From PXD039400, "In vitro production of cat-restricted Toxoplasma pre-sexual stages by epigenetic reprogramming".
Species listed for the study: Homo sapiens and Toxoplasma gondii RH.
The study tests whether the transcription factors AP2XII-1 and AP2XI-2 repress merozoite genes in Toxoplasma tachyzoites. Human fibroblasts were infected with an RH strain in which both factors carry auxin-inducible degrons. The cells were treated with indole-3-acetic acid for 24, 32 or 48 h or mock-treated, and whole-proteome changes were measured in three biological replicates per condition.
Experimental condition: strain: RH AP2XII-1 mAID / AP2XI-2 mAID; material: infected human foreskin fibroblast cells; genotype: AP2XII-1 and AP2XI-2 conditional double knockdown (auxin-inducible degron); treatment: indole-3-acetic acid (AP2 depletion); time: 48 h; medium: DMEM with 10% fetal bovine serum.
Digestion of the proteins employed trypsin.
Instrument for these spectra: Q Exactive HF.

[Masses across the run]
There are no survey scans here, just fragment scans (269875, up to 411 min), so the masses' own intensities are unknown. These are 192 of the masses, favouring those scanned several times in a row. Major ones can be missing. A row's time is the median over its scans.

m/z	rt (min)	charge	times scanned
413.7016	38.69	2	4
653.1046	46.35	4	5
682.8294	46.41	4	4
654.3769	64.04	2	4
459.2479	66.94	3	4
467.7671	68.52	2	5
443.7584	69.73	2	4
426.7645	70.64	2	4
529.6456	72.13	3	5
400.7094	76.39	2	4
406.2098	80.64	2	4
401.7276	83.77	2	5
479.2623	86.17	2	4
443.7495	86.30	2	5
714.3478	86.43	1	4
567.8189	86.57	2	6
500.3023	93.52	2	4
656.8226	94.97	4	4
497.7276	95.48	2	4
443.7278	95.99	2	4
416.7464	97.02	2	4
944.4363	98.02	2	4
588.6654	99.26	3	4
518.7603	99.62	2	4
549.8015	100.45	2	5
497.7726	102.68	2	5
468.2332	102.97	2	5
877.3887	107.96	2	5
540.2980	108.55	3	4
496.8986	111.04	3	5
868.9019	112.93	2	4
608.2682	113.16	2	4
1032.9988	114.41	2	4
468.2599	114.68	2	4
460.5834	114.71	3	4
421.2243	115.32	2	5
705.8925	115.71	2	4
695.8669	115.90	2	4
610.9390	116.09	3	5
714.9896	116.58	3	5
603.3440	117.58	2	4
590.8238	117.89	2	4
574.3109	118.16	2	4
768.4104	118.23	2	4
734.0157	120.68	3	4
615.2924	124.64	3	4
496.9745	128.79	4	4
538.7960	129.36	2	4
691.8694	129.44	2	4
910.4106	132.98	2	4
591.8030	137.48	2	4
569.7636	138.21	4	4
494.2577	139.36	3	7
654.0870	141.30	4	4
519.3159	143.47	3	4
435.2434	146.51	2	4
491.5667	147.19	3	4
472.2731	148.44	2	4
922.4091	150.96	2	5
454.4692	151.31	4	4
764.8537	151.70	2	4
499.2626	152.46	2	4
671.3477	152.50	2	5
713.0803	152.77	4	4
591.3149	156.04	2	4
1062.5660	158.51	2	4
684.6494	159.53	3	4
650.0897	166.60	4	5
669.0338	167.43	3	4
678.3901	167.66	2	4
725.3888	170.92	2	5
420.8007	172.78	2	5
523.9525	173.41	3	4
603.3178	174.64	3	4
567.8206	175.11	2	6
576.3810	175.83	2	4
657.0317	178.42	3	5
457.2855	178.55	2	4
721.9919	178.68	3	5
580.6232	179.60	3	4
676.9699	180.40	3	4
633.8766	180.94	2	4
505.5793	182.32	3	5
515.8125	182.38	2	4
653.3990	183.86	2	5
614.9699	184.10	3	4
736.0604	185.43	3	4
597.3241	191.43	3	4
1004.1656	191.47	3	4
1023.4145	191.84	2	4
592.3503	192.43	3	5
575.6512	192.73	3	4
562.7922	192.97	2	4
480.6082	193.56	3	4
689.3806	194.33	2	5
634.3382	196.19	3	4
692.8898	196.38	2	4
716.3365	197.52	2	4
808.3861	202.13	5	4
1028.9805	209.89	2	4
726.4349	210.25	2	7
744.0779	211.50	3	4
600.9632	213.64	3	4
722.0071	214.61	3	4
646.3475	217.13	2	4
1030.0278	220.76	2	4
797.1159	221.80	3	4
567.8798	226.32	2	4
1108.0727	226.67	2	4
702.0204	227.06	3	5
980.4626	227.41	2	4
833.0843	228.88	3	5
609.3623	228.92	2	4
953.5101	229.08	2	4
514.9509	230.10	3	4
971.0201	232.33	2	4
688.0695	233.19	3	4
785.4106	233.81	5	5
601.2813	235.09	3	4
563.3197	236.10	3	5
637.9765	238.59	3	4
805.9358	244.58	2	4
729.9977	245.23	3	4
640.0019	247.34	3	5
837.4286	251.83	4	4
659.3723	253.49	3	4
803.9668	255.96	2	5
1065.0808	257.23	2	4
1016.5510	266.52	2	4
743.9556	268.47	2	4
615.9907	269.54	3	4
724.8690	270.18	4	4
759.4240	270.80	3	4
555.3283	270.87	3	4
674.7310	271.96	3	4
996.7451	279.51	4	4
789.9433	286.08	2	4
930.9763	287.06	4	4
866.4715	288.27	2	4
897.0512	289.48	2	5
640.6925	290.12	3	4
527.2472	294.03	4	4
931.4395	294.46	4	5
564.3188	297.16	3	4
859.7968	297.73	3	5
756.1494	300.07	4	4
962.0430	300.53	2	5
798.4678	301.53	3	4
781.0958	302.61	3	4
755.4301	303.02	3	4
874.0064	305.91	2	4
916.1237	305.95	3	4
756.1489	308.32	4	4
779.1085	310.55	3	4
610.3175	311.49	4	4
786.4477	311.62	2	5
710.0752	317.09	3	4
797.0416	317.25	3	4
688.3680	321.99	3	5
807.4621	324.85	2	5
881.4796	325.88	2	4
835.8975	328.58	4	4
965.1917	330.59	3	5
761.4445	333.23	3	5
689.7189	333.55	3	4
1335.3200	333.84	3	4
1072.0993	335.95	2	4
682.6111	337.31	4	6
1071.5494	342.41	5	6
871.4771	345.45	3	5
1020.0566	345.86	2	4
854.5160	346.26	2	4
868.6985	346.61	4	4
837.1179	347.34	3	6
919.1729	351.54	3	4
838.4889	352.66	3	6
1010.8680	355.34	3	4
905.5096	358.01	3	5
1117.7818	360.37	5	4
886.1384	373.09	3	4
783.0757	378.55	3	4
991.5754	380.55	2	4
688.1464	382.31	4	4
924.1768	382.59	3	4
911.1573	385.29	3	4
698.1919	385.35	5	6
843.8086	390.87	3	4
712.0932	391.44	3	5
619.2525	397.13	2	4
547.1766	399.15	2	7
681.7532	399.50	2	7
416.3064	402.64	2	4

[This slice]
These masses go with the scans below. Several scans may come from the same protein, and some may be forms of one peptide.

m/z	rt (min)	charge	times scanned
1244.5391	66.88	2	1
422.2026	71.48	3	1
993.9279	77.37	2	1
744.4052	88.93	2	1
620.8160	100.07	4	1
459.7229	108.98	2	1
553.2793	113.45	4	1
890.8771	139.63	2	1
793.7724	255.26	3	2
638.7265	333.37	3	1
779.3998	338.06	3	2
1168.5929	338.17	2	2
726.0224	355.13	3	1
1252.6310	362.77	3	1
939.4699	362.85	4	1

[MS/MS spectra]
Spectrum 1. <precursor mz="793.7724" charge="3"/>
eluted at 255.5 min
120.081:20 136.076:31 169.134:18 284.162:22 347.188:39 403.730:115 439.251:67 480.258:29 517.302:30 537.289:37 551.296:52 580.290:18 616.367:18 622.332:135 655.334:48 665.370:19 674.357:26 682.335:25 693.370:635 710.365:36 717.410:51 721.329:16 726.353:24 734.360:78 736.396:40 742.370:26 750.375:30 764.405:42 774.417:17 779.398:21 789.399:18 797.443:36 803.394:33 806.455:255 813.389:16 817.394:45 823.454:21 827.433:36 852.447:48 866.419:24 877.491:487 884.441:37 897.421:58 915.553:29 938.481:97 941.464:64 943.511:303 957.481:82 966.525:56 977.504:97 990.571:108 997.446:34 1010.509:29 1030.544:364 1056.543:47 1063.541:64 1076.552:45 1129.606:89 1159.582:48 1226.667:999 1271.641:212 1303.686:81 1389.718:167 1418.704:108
Candidate peptides: {"SHAAIAAAIALYPVSPETVLDAAK": "secure, 99%"}
Protein: protein-serine/threonine phosphatase (BN1205_088920, A0A0F7UVE9, Toxoplasma gondii)
Matched peaks:
517.30  y(5)
616.37  y(6) +V
717.41  y(7) +T
943.51  y(9) +PE
1030.54  y(10) +S
1129.61  y(11) +V
1226.67  y(12) +P
1389.72  y(13) +Y
480.26  b(5)
551.30  b(6) +A
622.33  b(7) +A
693.37  b(8) +A
347.19  b(8)++
806.46  b(9) +I
403.73  b(9)++
877.49  b(10) +A
439.25  b(10)++
990.57  b(11) +L
665.37  a(8)
284.16  int PVS
655.33  int PETVLD
136.08  imm Y

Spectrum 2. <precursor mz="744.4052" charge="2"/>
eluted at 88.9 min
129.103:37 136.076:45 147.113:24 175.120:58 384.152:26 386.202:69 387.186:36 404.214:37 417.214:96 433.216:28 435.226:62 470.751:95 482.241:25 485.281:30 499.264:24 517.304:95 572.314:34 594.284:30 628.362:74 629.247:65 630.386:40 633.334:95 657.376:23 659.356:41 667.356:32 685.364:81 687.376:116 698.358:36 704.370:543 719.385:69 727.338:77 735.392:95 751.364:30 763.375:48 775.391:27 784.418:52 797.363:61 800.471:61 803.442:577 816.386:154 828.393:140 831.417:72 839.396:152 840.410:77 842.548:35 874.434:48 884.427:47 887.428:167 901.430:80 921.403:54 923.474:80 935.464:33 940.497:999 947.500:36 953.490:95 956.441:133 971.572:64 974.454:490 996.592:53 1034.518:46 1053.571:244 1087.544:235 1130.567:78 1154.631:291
Candidate peptides: {"GIYTIHVASLGNSR": "secure, 99%"}
Protein: protein-serine/threonine phosphatase (BN1205_088920, A0A0F7UVE9, Toxoplasma gondii)
Matched peaks:
175.12  y(1) +R
433.22  y(4) +GNS
633.33  y(6) +SL
704.37  y(7) +A
803.44  y(8) +V
940.50  y(9) +H
470.75  y(9)++
1053.57  y(10) +I
1154.63  y(11) +T
659.36  y(12)++ +Y
435.23  b(4)
685.36  b(6) +IH
923.47  y(9)-NH3
417.21  b(4)-H2O
667.36  b(6)-H2O
657.38  a(6)
735.39  prec-H2O++
136.08  imm Y

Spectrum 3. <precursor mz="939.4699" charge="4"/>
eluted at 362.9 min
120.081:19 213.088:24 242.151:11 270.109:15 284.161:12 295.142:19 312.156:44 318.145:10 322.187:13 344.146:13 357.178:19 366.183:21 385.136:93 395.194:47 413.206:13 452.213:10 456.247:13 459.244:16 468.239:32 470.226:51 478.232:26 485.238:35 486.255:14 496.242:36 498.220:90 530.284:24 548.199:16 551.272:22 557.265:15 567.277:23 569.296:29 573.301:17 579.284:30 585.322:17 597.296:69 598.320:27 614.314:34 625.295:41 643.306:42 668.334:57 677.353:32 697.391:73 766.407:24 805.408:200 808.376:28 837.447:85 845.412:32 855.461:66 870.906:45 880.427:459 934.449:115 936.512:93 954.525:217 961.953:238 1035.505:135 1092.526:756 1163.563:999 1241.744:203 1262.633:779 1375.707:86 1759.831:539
Candidate peptides: {"LQQDLVSAVPDVTTFFAYPGDDIVAGTEGAFAHFR": "secure, 99%"}
Protein: protein-serine/threonine phosphatase (BN1205_088920, A0A0F7UVE9, Toxoplasma gondii)
Matched peaks:
322.19  y(2) +FR
459.24  y(3) +H
530.28  y(4) +A
677.35  y(5) +F
805.41  y(7) +GA
934.45  y(8) +E
312.16  y(8)+++
1035.51  y(9) +T
1092.53  y(10) +G
1163.56  y(11) +A
1262.63  y(12) +V
1375.71  y(13) +I
1759.83  y(17)
880.43  y(17)++
961.95  y(18)++ +Y
242.15  b(2) +LQ
485.24  b(4) +QD
598.32  b(5) +L
697.39  b(6) +V
855.46  b(8) +SA
954.53  b(9) +V
366.18  y(6)-NH3++
766.41  b(7)-H2O
837.45  b(8)-H2O
936.51  b(9)-H2O
213.09  int PD
270.11  int PGD
295.14  int FF
318.15  int YPG
344.15  int DDI
357.18  int QDL
385.14  int PGDD
413.21  int PDVT
456.25  int QDLV
498.22  int PGDDI
120.08  imm F

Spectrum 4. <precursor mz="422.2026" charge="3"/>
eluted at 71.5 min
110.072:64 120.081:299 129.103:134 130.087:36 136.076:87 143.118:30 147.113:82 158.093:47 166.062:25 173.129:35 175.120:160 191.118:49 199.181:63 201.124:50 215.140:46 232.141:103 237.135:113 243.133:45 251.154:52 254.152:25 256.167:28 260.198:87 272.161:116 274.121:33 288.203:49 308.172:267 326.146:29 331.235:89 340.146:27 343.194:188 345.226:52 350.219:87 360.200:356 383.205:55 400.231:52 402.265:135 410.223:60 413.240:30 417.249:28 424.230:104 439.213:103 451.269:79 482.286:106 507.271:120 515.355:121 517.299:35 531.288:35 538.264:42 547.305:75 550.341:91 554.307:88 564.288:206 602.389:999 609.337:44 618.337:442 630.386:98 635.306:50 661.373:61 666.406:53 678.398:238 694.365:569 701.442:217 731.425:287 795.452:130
Candidate peptides: {"VHAMFDGFQGR": "secure, 99%"}
Protein: protein-serine/threonine phosphatase (BN1205_088920, A0A0F7UVE9, Toxoplasma gondii)
Matched peaks:
175.12  y(1) +R
232.14  y(2) +G
360.20  y(3) +Q
507.27  y(4) +F
564.29  y(5) +G
237.14  b(2) +VH
308.17  b(3) +A
439.21  b(4) +M
158.09  y(1)-NH3
340.15  int HAM
110.07  imm H
120.08  imm F

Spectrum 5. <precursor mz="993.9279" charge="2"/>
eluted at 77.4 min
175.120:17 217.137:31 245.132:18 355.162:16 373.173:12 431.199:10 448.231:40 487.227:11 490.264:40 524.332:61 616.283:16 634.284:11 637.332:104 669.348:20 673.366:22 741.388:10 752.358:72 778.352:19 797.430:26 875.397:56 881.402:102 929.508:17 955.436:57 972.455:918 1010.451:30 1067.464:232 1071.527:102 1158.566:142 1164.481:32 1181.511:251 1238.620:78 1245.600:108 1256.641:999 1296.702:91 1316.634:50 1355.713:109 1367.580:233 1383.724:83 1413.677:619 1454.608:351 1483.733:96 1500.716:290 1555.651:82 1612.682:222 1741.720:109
Candidate peptides: {"MLEGTSGENGEEDFSIDR selected as M+1": "secure, 99%"}
Protein: protein-serine/threonine phosphatase (BN1205_088920, A0A0F7UVE9, Toxoplasma gondii)
Matched peaks:
175.12  y(1) +R
490.26  y(4) +SID
637.33  y(5) +F
752.36  y(6) +D
881.40  y(7) +E
1010.45  y(8) +E
1067.46  y(9) +G
1181.51  y(10) +N
1367.58  y(12) +GE
1454.61  y(13) +S
1555.65  y(14) +T
1612.68  y(15) +G
1741.72  y(16) +E
245.13  b(2) +ML
431.20  b(4) +EG
1164.48  y(10)-NH3
217.14  a(2)

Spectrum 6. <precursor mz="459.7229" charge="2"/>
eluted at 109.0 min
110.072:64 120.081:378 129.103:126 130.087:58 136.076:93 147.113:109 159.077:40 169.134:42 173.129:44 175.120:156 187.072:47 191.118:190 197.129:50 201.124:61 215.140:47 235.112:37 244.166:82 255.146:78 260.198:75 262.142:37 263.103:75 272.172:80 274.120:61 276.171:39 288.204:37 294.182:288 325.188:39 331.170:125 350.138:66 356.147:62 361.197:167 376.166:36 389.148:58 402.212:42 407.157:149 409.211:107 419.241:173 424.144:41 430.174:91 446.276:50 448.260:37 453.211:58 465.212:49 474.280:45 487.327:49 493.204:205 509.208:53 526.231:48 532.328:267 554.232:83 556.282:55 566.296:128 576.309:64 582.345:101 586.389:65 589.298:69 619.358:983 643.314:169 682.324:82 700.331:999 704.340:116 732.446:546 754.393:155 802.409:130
Candidate peptides: {"AFGSFDFK": "secure, 99%"}
Protein: protein-serine/threonine phosphatase (BN1205_088920, A0A0F7UVE9, Toxoplasma gondii)
Matched peaks:
147.11  y(1) +K
294.18  y(2) +F
409.21  y(3) +D
556.28  y(4) +F
643.31  y(5) +S
700.33  y(6) +G
129.10  y(1)-H2O
130.09  y(1)-NH3
276.17  y(2)-H2O
682.32  y(6)-H2O
191.12  a(2)
350.14  int SFD
407.16  int GSFD
120.08  imm F
Probable co-eluting peptide: GELSIFPR, charge 2, m/z 459.76; its peaks: y(1) 175.12, b(2) 187.07, y(2) 272.17, y(3) 419.24, y(4) 532.33, y(5) 619.36, y(6) 732.45

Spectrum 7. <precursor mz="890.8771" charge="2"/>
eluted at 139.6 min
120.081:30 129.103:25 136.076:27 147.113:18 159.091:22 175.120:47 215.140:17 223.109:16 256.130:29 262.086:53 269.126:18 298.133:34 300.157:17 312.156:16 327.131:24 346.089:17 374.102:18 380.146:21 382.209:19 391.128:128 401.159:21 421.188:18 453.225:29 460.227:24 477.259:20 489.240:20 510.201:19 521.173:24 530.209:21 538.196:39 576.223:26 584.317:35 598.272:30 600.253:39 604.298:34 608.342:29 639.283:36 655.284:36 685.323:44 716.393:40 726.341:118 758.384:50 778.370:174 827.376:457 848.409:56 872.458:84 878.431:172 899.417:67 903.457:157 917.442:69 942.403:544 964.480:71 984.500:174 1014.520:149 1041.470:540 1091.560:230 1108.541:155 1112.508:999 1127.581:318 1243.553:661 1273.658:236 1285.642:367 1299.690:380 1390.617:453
Candidate peptides: {"M(+15.99)NEFMAVDTSGEFMR": "secure, 99%"}
Protein: protein-serine/threonine phosphatase (BN1205_088920, A0A0F7UVE9, Toxoplasma gondii)
Matched peaks:
175.12  y(1) +R
453.23  y(3) +FM
827.38  y(7)
942.40  y(8) +D
1041.47  y(9) +V
1112.51  y(10) +A
1243.55  y(11) +M
1390.62  y(12) +F
262.09  b(2) +M(+15.99)N
391.13  b(3) +E
538.20  b(4) +F
327.13  b(3)-CH4SO
374.10  b(3)-NH3
521.17  b(4)-NH3
510.20  a(4)
120.08  imm F

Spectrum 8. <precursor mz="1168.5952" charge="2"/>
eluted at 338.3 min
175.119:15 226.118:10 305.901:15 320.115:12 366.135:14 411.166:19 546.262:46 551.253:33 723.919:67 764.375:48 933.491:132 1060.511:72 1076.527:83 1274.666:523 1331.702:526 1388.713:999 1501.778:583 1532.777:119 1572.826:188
Candidate peptides: {"EFTSVAEALGGPLMPVVAMNFR": "probable, 90%"}
Protein: protein-serine/threonine phosphatase (BN1205_088920, A0A0F7UVE9, Toxoplasma gondii)
Matched peaks:
175.12  y(1) +R
933.49  y(8)
1274.67  y(11) +PLM
1331.70  y(12) +G
1388.71  y(13) +G
1501.78  y(14) +L
1572.83  y(15) +A
546.26  b(5)-H2O

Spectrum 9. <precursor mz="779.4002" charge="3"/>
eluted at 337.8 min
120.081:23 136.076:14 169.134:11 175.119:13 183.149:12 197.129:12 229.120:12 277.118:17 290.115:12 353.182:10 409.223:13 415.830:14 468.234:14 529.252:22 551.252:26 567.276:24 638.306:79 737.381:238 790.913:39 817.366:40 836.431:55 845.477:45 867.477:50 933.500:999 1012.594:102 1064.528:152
Candidate peptides: {"EFTSVAEALGGPLMPVVAMNFR": "probable, 90%"}
Protein: protein-serine/threonine phosphatase (BN1205_088920, A0A0F7UVE9, Toxoplasma gondii)
Matched peaks:
175.12  y(1) +R
567.28  y(4) +MNF
638.31  y(5) +A
737.38  y(6) +V
836.43  y(7) +V
933.50  y(8) +P
1064.53  y(9) +M
277.12  b(2) +EF
817.37  b(8)-H2O
169.13  int PV-CO
197.13  int PV
120.08  imm F

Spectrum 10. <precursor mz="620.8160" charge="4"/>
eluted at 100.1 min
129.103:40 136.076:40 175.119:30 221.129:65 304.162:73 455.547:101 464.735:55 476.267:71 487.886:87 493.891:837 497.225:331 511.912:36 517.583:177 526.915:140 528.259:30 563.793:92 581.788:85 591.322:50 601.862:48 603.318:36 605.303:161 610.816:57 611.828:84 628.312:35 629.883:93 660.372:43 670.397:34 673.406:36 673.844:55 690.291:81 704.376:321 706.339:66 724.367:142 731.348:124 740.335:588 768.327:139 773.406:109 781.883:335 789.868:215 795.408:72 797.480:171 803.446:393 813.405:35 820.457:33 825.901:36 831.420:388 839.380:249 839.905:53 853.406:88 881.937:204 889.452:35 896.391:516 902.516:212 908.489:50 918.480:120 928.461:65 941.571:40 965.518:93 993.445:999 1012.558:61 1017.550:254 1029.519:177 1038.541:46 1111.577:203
Candidate peptides: {"NRRPTSESPHSDDVVVVEGMLR": "probable, 90%"}
Protein: protein-serine/threonine phosphatase (BN1205_088920, A0A0F7UVE9, Toxoplasma gondii)
Matched peaks:
175.12  y(1) +R
476.27  y(4) +GML
605.30  y(5) +E
704.38  y(6) +V
803.45  y(7) +V
902.52  y(8) +V
928.46  b(8)
464.74  b(8)++
581.79  b(10)++ +PH
455.55  b(12)+++ +SD
740.34  b(13)++ +D
493.89  b(13)+++
789.87  b(14)++ +V
526.92  b(14)+++

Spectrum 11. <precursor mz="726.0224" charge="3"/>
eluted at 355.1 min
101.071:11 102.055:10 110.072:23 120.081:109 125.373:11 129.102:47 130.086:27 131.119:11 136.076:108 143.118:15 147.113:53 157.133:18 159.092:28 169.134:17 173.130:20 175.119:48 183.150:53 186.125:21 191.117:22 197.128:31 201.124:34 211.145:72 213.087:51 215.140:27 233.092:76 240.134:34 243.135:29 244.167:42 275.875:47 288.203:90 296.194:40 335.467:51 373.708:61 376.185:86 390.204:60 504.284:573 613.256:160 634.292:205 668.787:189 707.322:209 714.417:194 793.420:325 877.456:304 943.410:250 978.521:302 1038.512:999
Candidate peptides: {"HSAMWLAQNVMNYLNDLR": "uncertain, 50%"}
Protein: protein-serine/threonine phosphatase (BN1205_088920, A0A0F7UVE9, Toxoplasma gondii), if the peptide is right
Matched peaks:
175.12  y(1) +R
288.20  y(2) +L
793.42  y(6)
1038.51  y(8) +MN
613.26  b(5)
101.07  imm Q
110.07  imm H
136.08  imm Y
159.09  imm W

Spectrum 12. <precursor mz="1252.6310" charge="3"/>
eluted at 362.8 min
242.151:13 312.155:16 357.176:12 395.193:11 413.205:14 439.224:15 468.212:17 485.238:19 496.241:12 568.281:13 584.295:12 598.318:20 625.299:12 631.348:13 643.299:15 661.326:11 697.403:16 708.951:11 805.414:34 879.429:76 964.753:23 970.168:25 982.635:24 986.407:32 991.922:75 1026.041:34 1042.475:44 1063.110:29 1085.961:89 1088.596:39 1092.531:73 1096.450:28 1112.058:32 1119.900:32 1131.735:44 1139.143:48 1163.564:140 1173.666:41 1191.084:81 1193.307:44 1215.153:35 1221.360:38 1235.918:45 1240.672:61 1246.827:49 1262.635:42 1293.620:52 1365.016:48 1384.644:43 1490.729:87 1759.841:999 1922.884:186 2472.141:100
Candidate peptides: {"LQQDLVSAVPDVTTFFAYPGDDIVAGTEGAFAHFR selected as M+1": "probable, 90%"}
Protein: protein-serine/threonine phosphatase (BN1205_088920, A0A0F7UVE9, Toxoplasma gondii)
Matched peaks:
805.41  y(7)
1092.53  y(10) +GTE
1163.56  y(11) +A
1262.64  y(12) +V
1490.73  y(14) +DI
1759.84  y(17) +PGD
1922.88  y(18) +Y
242.15  b(2) +LQ
485.24  b(4) +QD
598.32  b(5) +L
2472.14  y(23)-H2O
468.21  b(4)-NH3
312.16  int VPD
357.18  int QDL
413.21  int PDVT
661.33  int PDVTTF

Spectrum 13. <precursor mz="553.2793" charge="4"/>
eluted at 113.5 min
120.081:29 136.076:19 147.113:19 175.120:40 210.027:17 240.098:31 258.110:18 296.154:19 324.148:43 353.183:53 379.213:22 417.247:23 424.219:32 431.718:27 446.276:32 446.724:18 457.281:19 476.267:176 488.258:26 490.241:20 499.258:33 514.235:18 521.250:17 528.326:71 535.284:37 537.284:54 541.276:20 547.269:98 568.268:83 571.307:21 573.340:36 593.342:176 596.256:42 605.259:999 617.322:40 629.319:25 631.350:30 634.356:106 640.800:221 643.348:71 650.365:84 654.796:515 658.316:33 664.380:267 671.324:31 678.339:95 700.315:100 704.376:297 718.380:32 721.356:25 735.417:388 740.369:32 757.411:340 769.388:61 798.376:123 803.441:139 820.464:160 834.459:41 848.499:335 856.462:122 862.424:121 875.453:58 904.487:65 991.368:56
Compared with scan 10, the neutral mass is about 270.15 Da lighter. Shared peaks include that scan's y(1), y(4), y(6) and y(7). Moved by the same mass, divided by the ion's charge: that scan's b(8) to 658.32 (b(6) here), b(10)++ to 446.72 (b(8)++ here), b(13)++ to 605.26 (b(11)++ here), b(14)++ to 654.80 (b(12)++ here).
Candidate peptides: {"RPTSESPHSDDVVVVEGMLR": "secure, 99%"}
Protein: protein-serine/threonine phosphatase (BN1205_088920, A0A0F7UVE9, Toxoplasma gondii)
Matched peaks:
175.12  y(1) +R
476.27  y(4) +GML
704.38  y(6) +VE
803.44  y(7) +V
547.27  y(15)+++
658.32  b(6)
446.72  b(8)++ +PH
490.24  b(9)++ +S
605.26  b(11)++ +DD
654.80  b(12)++ +V
596.26  b(11)-H2O++
Probable co-eluting peptide: HWPFMVVNDAGRPK, charge 3, m/z 551.95; its peaks: y(1) 147.11, b(2) 324.15, y(5) 528.33, b(4) 568.27, b(6) 798.38, y(8) 856.46

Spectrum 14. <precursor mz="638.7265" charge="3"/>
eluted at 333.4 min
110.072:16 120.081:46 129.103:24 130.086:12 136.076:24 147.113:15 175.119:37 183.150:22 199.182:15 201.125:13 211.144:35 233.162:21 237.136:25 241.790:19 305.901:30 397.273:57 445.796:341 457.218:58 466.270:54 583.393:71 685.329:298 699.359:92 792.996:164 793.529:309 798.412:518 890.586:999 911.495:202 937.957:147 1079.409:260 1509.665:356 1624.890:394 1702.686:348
Candidate peptides: {"VHTEAFLLLPPLVVLPR": "secure, 99%"}
Protein: RAP domain-containing protein (TGVEG_254135, V5B3A9, Toxoplasma gondii)
Matched peaks:
175.12  y(1) +R
583.39  y(5)
793.53  y(7) +PL
397.27  y(7)++
890.59  y(8) +P
445.80  y(8)++
237.14  b(2) +VH
685.33  b(6)
798.41  b(7) +L
911.50  b(8) +L
183.15  int LP-CO
211.14  int LP
110.07  imm H
120.08  imm F

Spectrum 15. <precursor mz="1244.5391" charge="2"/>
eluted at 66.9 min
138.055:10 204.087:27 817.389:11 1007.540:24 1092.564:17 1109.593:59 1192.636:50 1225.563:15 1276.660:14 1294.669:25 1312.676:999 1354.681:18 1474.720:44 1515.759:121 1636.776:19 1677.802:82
Candidate peptides: no peptide assigned

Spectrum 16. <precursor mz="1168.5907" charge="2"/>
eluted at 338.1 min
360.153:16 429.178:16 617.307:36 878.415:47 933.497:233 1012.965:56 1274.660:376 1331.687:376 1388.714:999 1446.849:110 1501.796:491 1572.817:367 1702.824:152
Same precursor as scan 8 and at about the same time. Recurring here: that scan's y(8), y(11), y(12), y(13), y(14) and y(15).
Candidate peptides: {"EFTSVAEALGGPLMPVVAMNFR": "probable, 90%"}
Protein: protein-serine/threonine phosphatase (BN1205_088920, A0A0F7UVE9, Toxoplasma gondii)
Matched peaks:
933.50  y(8)
1274.66  y(11) +PLM
1331.69  y(12) +G
1388.71  y(13) +G
1501.80  y(14) +L
1572.82  y(15) +A
360.15  b(3)-H2O

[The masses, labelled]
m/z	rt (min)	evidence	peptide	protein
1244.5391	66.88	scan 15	unassigned	-
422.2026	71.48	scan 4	VHAMFDGFQGR	protein-serine/threonine phosphatase (A0A0F7UVE9)
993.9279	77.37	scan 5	MLEGTSGENGEEDFSIDR selected as M+1	protein-serine/threonine phosphatase (A0A0F7UVE9)
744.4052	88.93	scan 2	GIYTIHVASLGNSR	protein-serine/threonine phosphatase (A0A0F7UVE9)
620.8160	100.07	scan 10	NRRPTSESPHSDDVVVVEGMLR	protein-serine/threonine phosphatase (A0A0F7UVE9)
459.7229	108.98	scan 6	AFGSFDFK	protein-serine/threonine phosphatase (A0A0F7UVE9)
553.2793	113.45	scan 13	RPTSESPHSDDVVVVEGMLR	protein-serine/threonine phosphatase (A0A0F7UVE9)
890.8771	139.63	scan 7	M(+15.99)NEFMAVDTSGEFMR	protein-serine/threonine phosphatase (A0A0F7UVE9)
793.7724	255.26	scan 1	SHAAIAAAIALYPVSPETVLDAAK	protein-serine/threonine phosphatase (A0A0F7UVE9)
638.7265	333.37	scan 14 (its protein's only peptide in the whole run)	VHTEAFLLLPPLVVLPR	RAP domain-containing protein (V5B3A9) (rests on one peptide)
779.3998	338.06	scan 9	EFTSVAEALGGPLMPVVAMNFR	protein-serine/threonine phosphatase (A0A0F7UVE9)
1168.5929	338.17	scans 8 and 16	EFTSVAEALGGPLMPVVAMNFR	protein-serine/threonine phosphatase (A0A0F7UVE9)
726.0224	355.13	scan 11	HSAMWLAQNVMNYLNDLR (uncertain)	protein-serine/threonine phosphatase (A0A0F7UVE9), if the peptide is right
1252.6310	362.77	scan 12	LQQDLVSAVPDVTTFFAYPGDDIVAGTEGAFAHFR selected as M+1	protein-serine/threonine phosphatase (A0A0F7UVE9)
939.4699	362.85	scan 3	LQQDLVSAVPDVTTFFAYPGDDIVAGTEGAFAHFR	protein-serine/threonine phosphatase (A0A0F7UVE9)

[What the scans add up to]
- Scans 1, 2, 3, 4, 5, 6, 7, 8, 9, 10, 12, 13 and 16: 10 peptides of protein-serine/threonine phosphatase (BN1205_088920, A0A0F7UVE9, Toxoplasma gondii). These scans cover residues 99-113, 131-152, 159-169, 244-265, 273-286, 338-345, 352-410 and 442-459 of its 479 residues. Scan 11 may belong here too.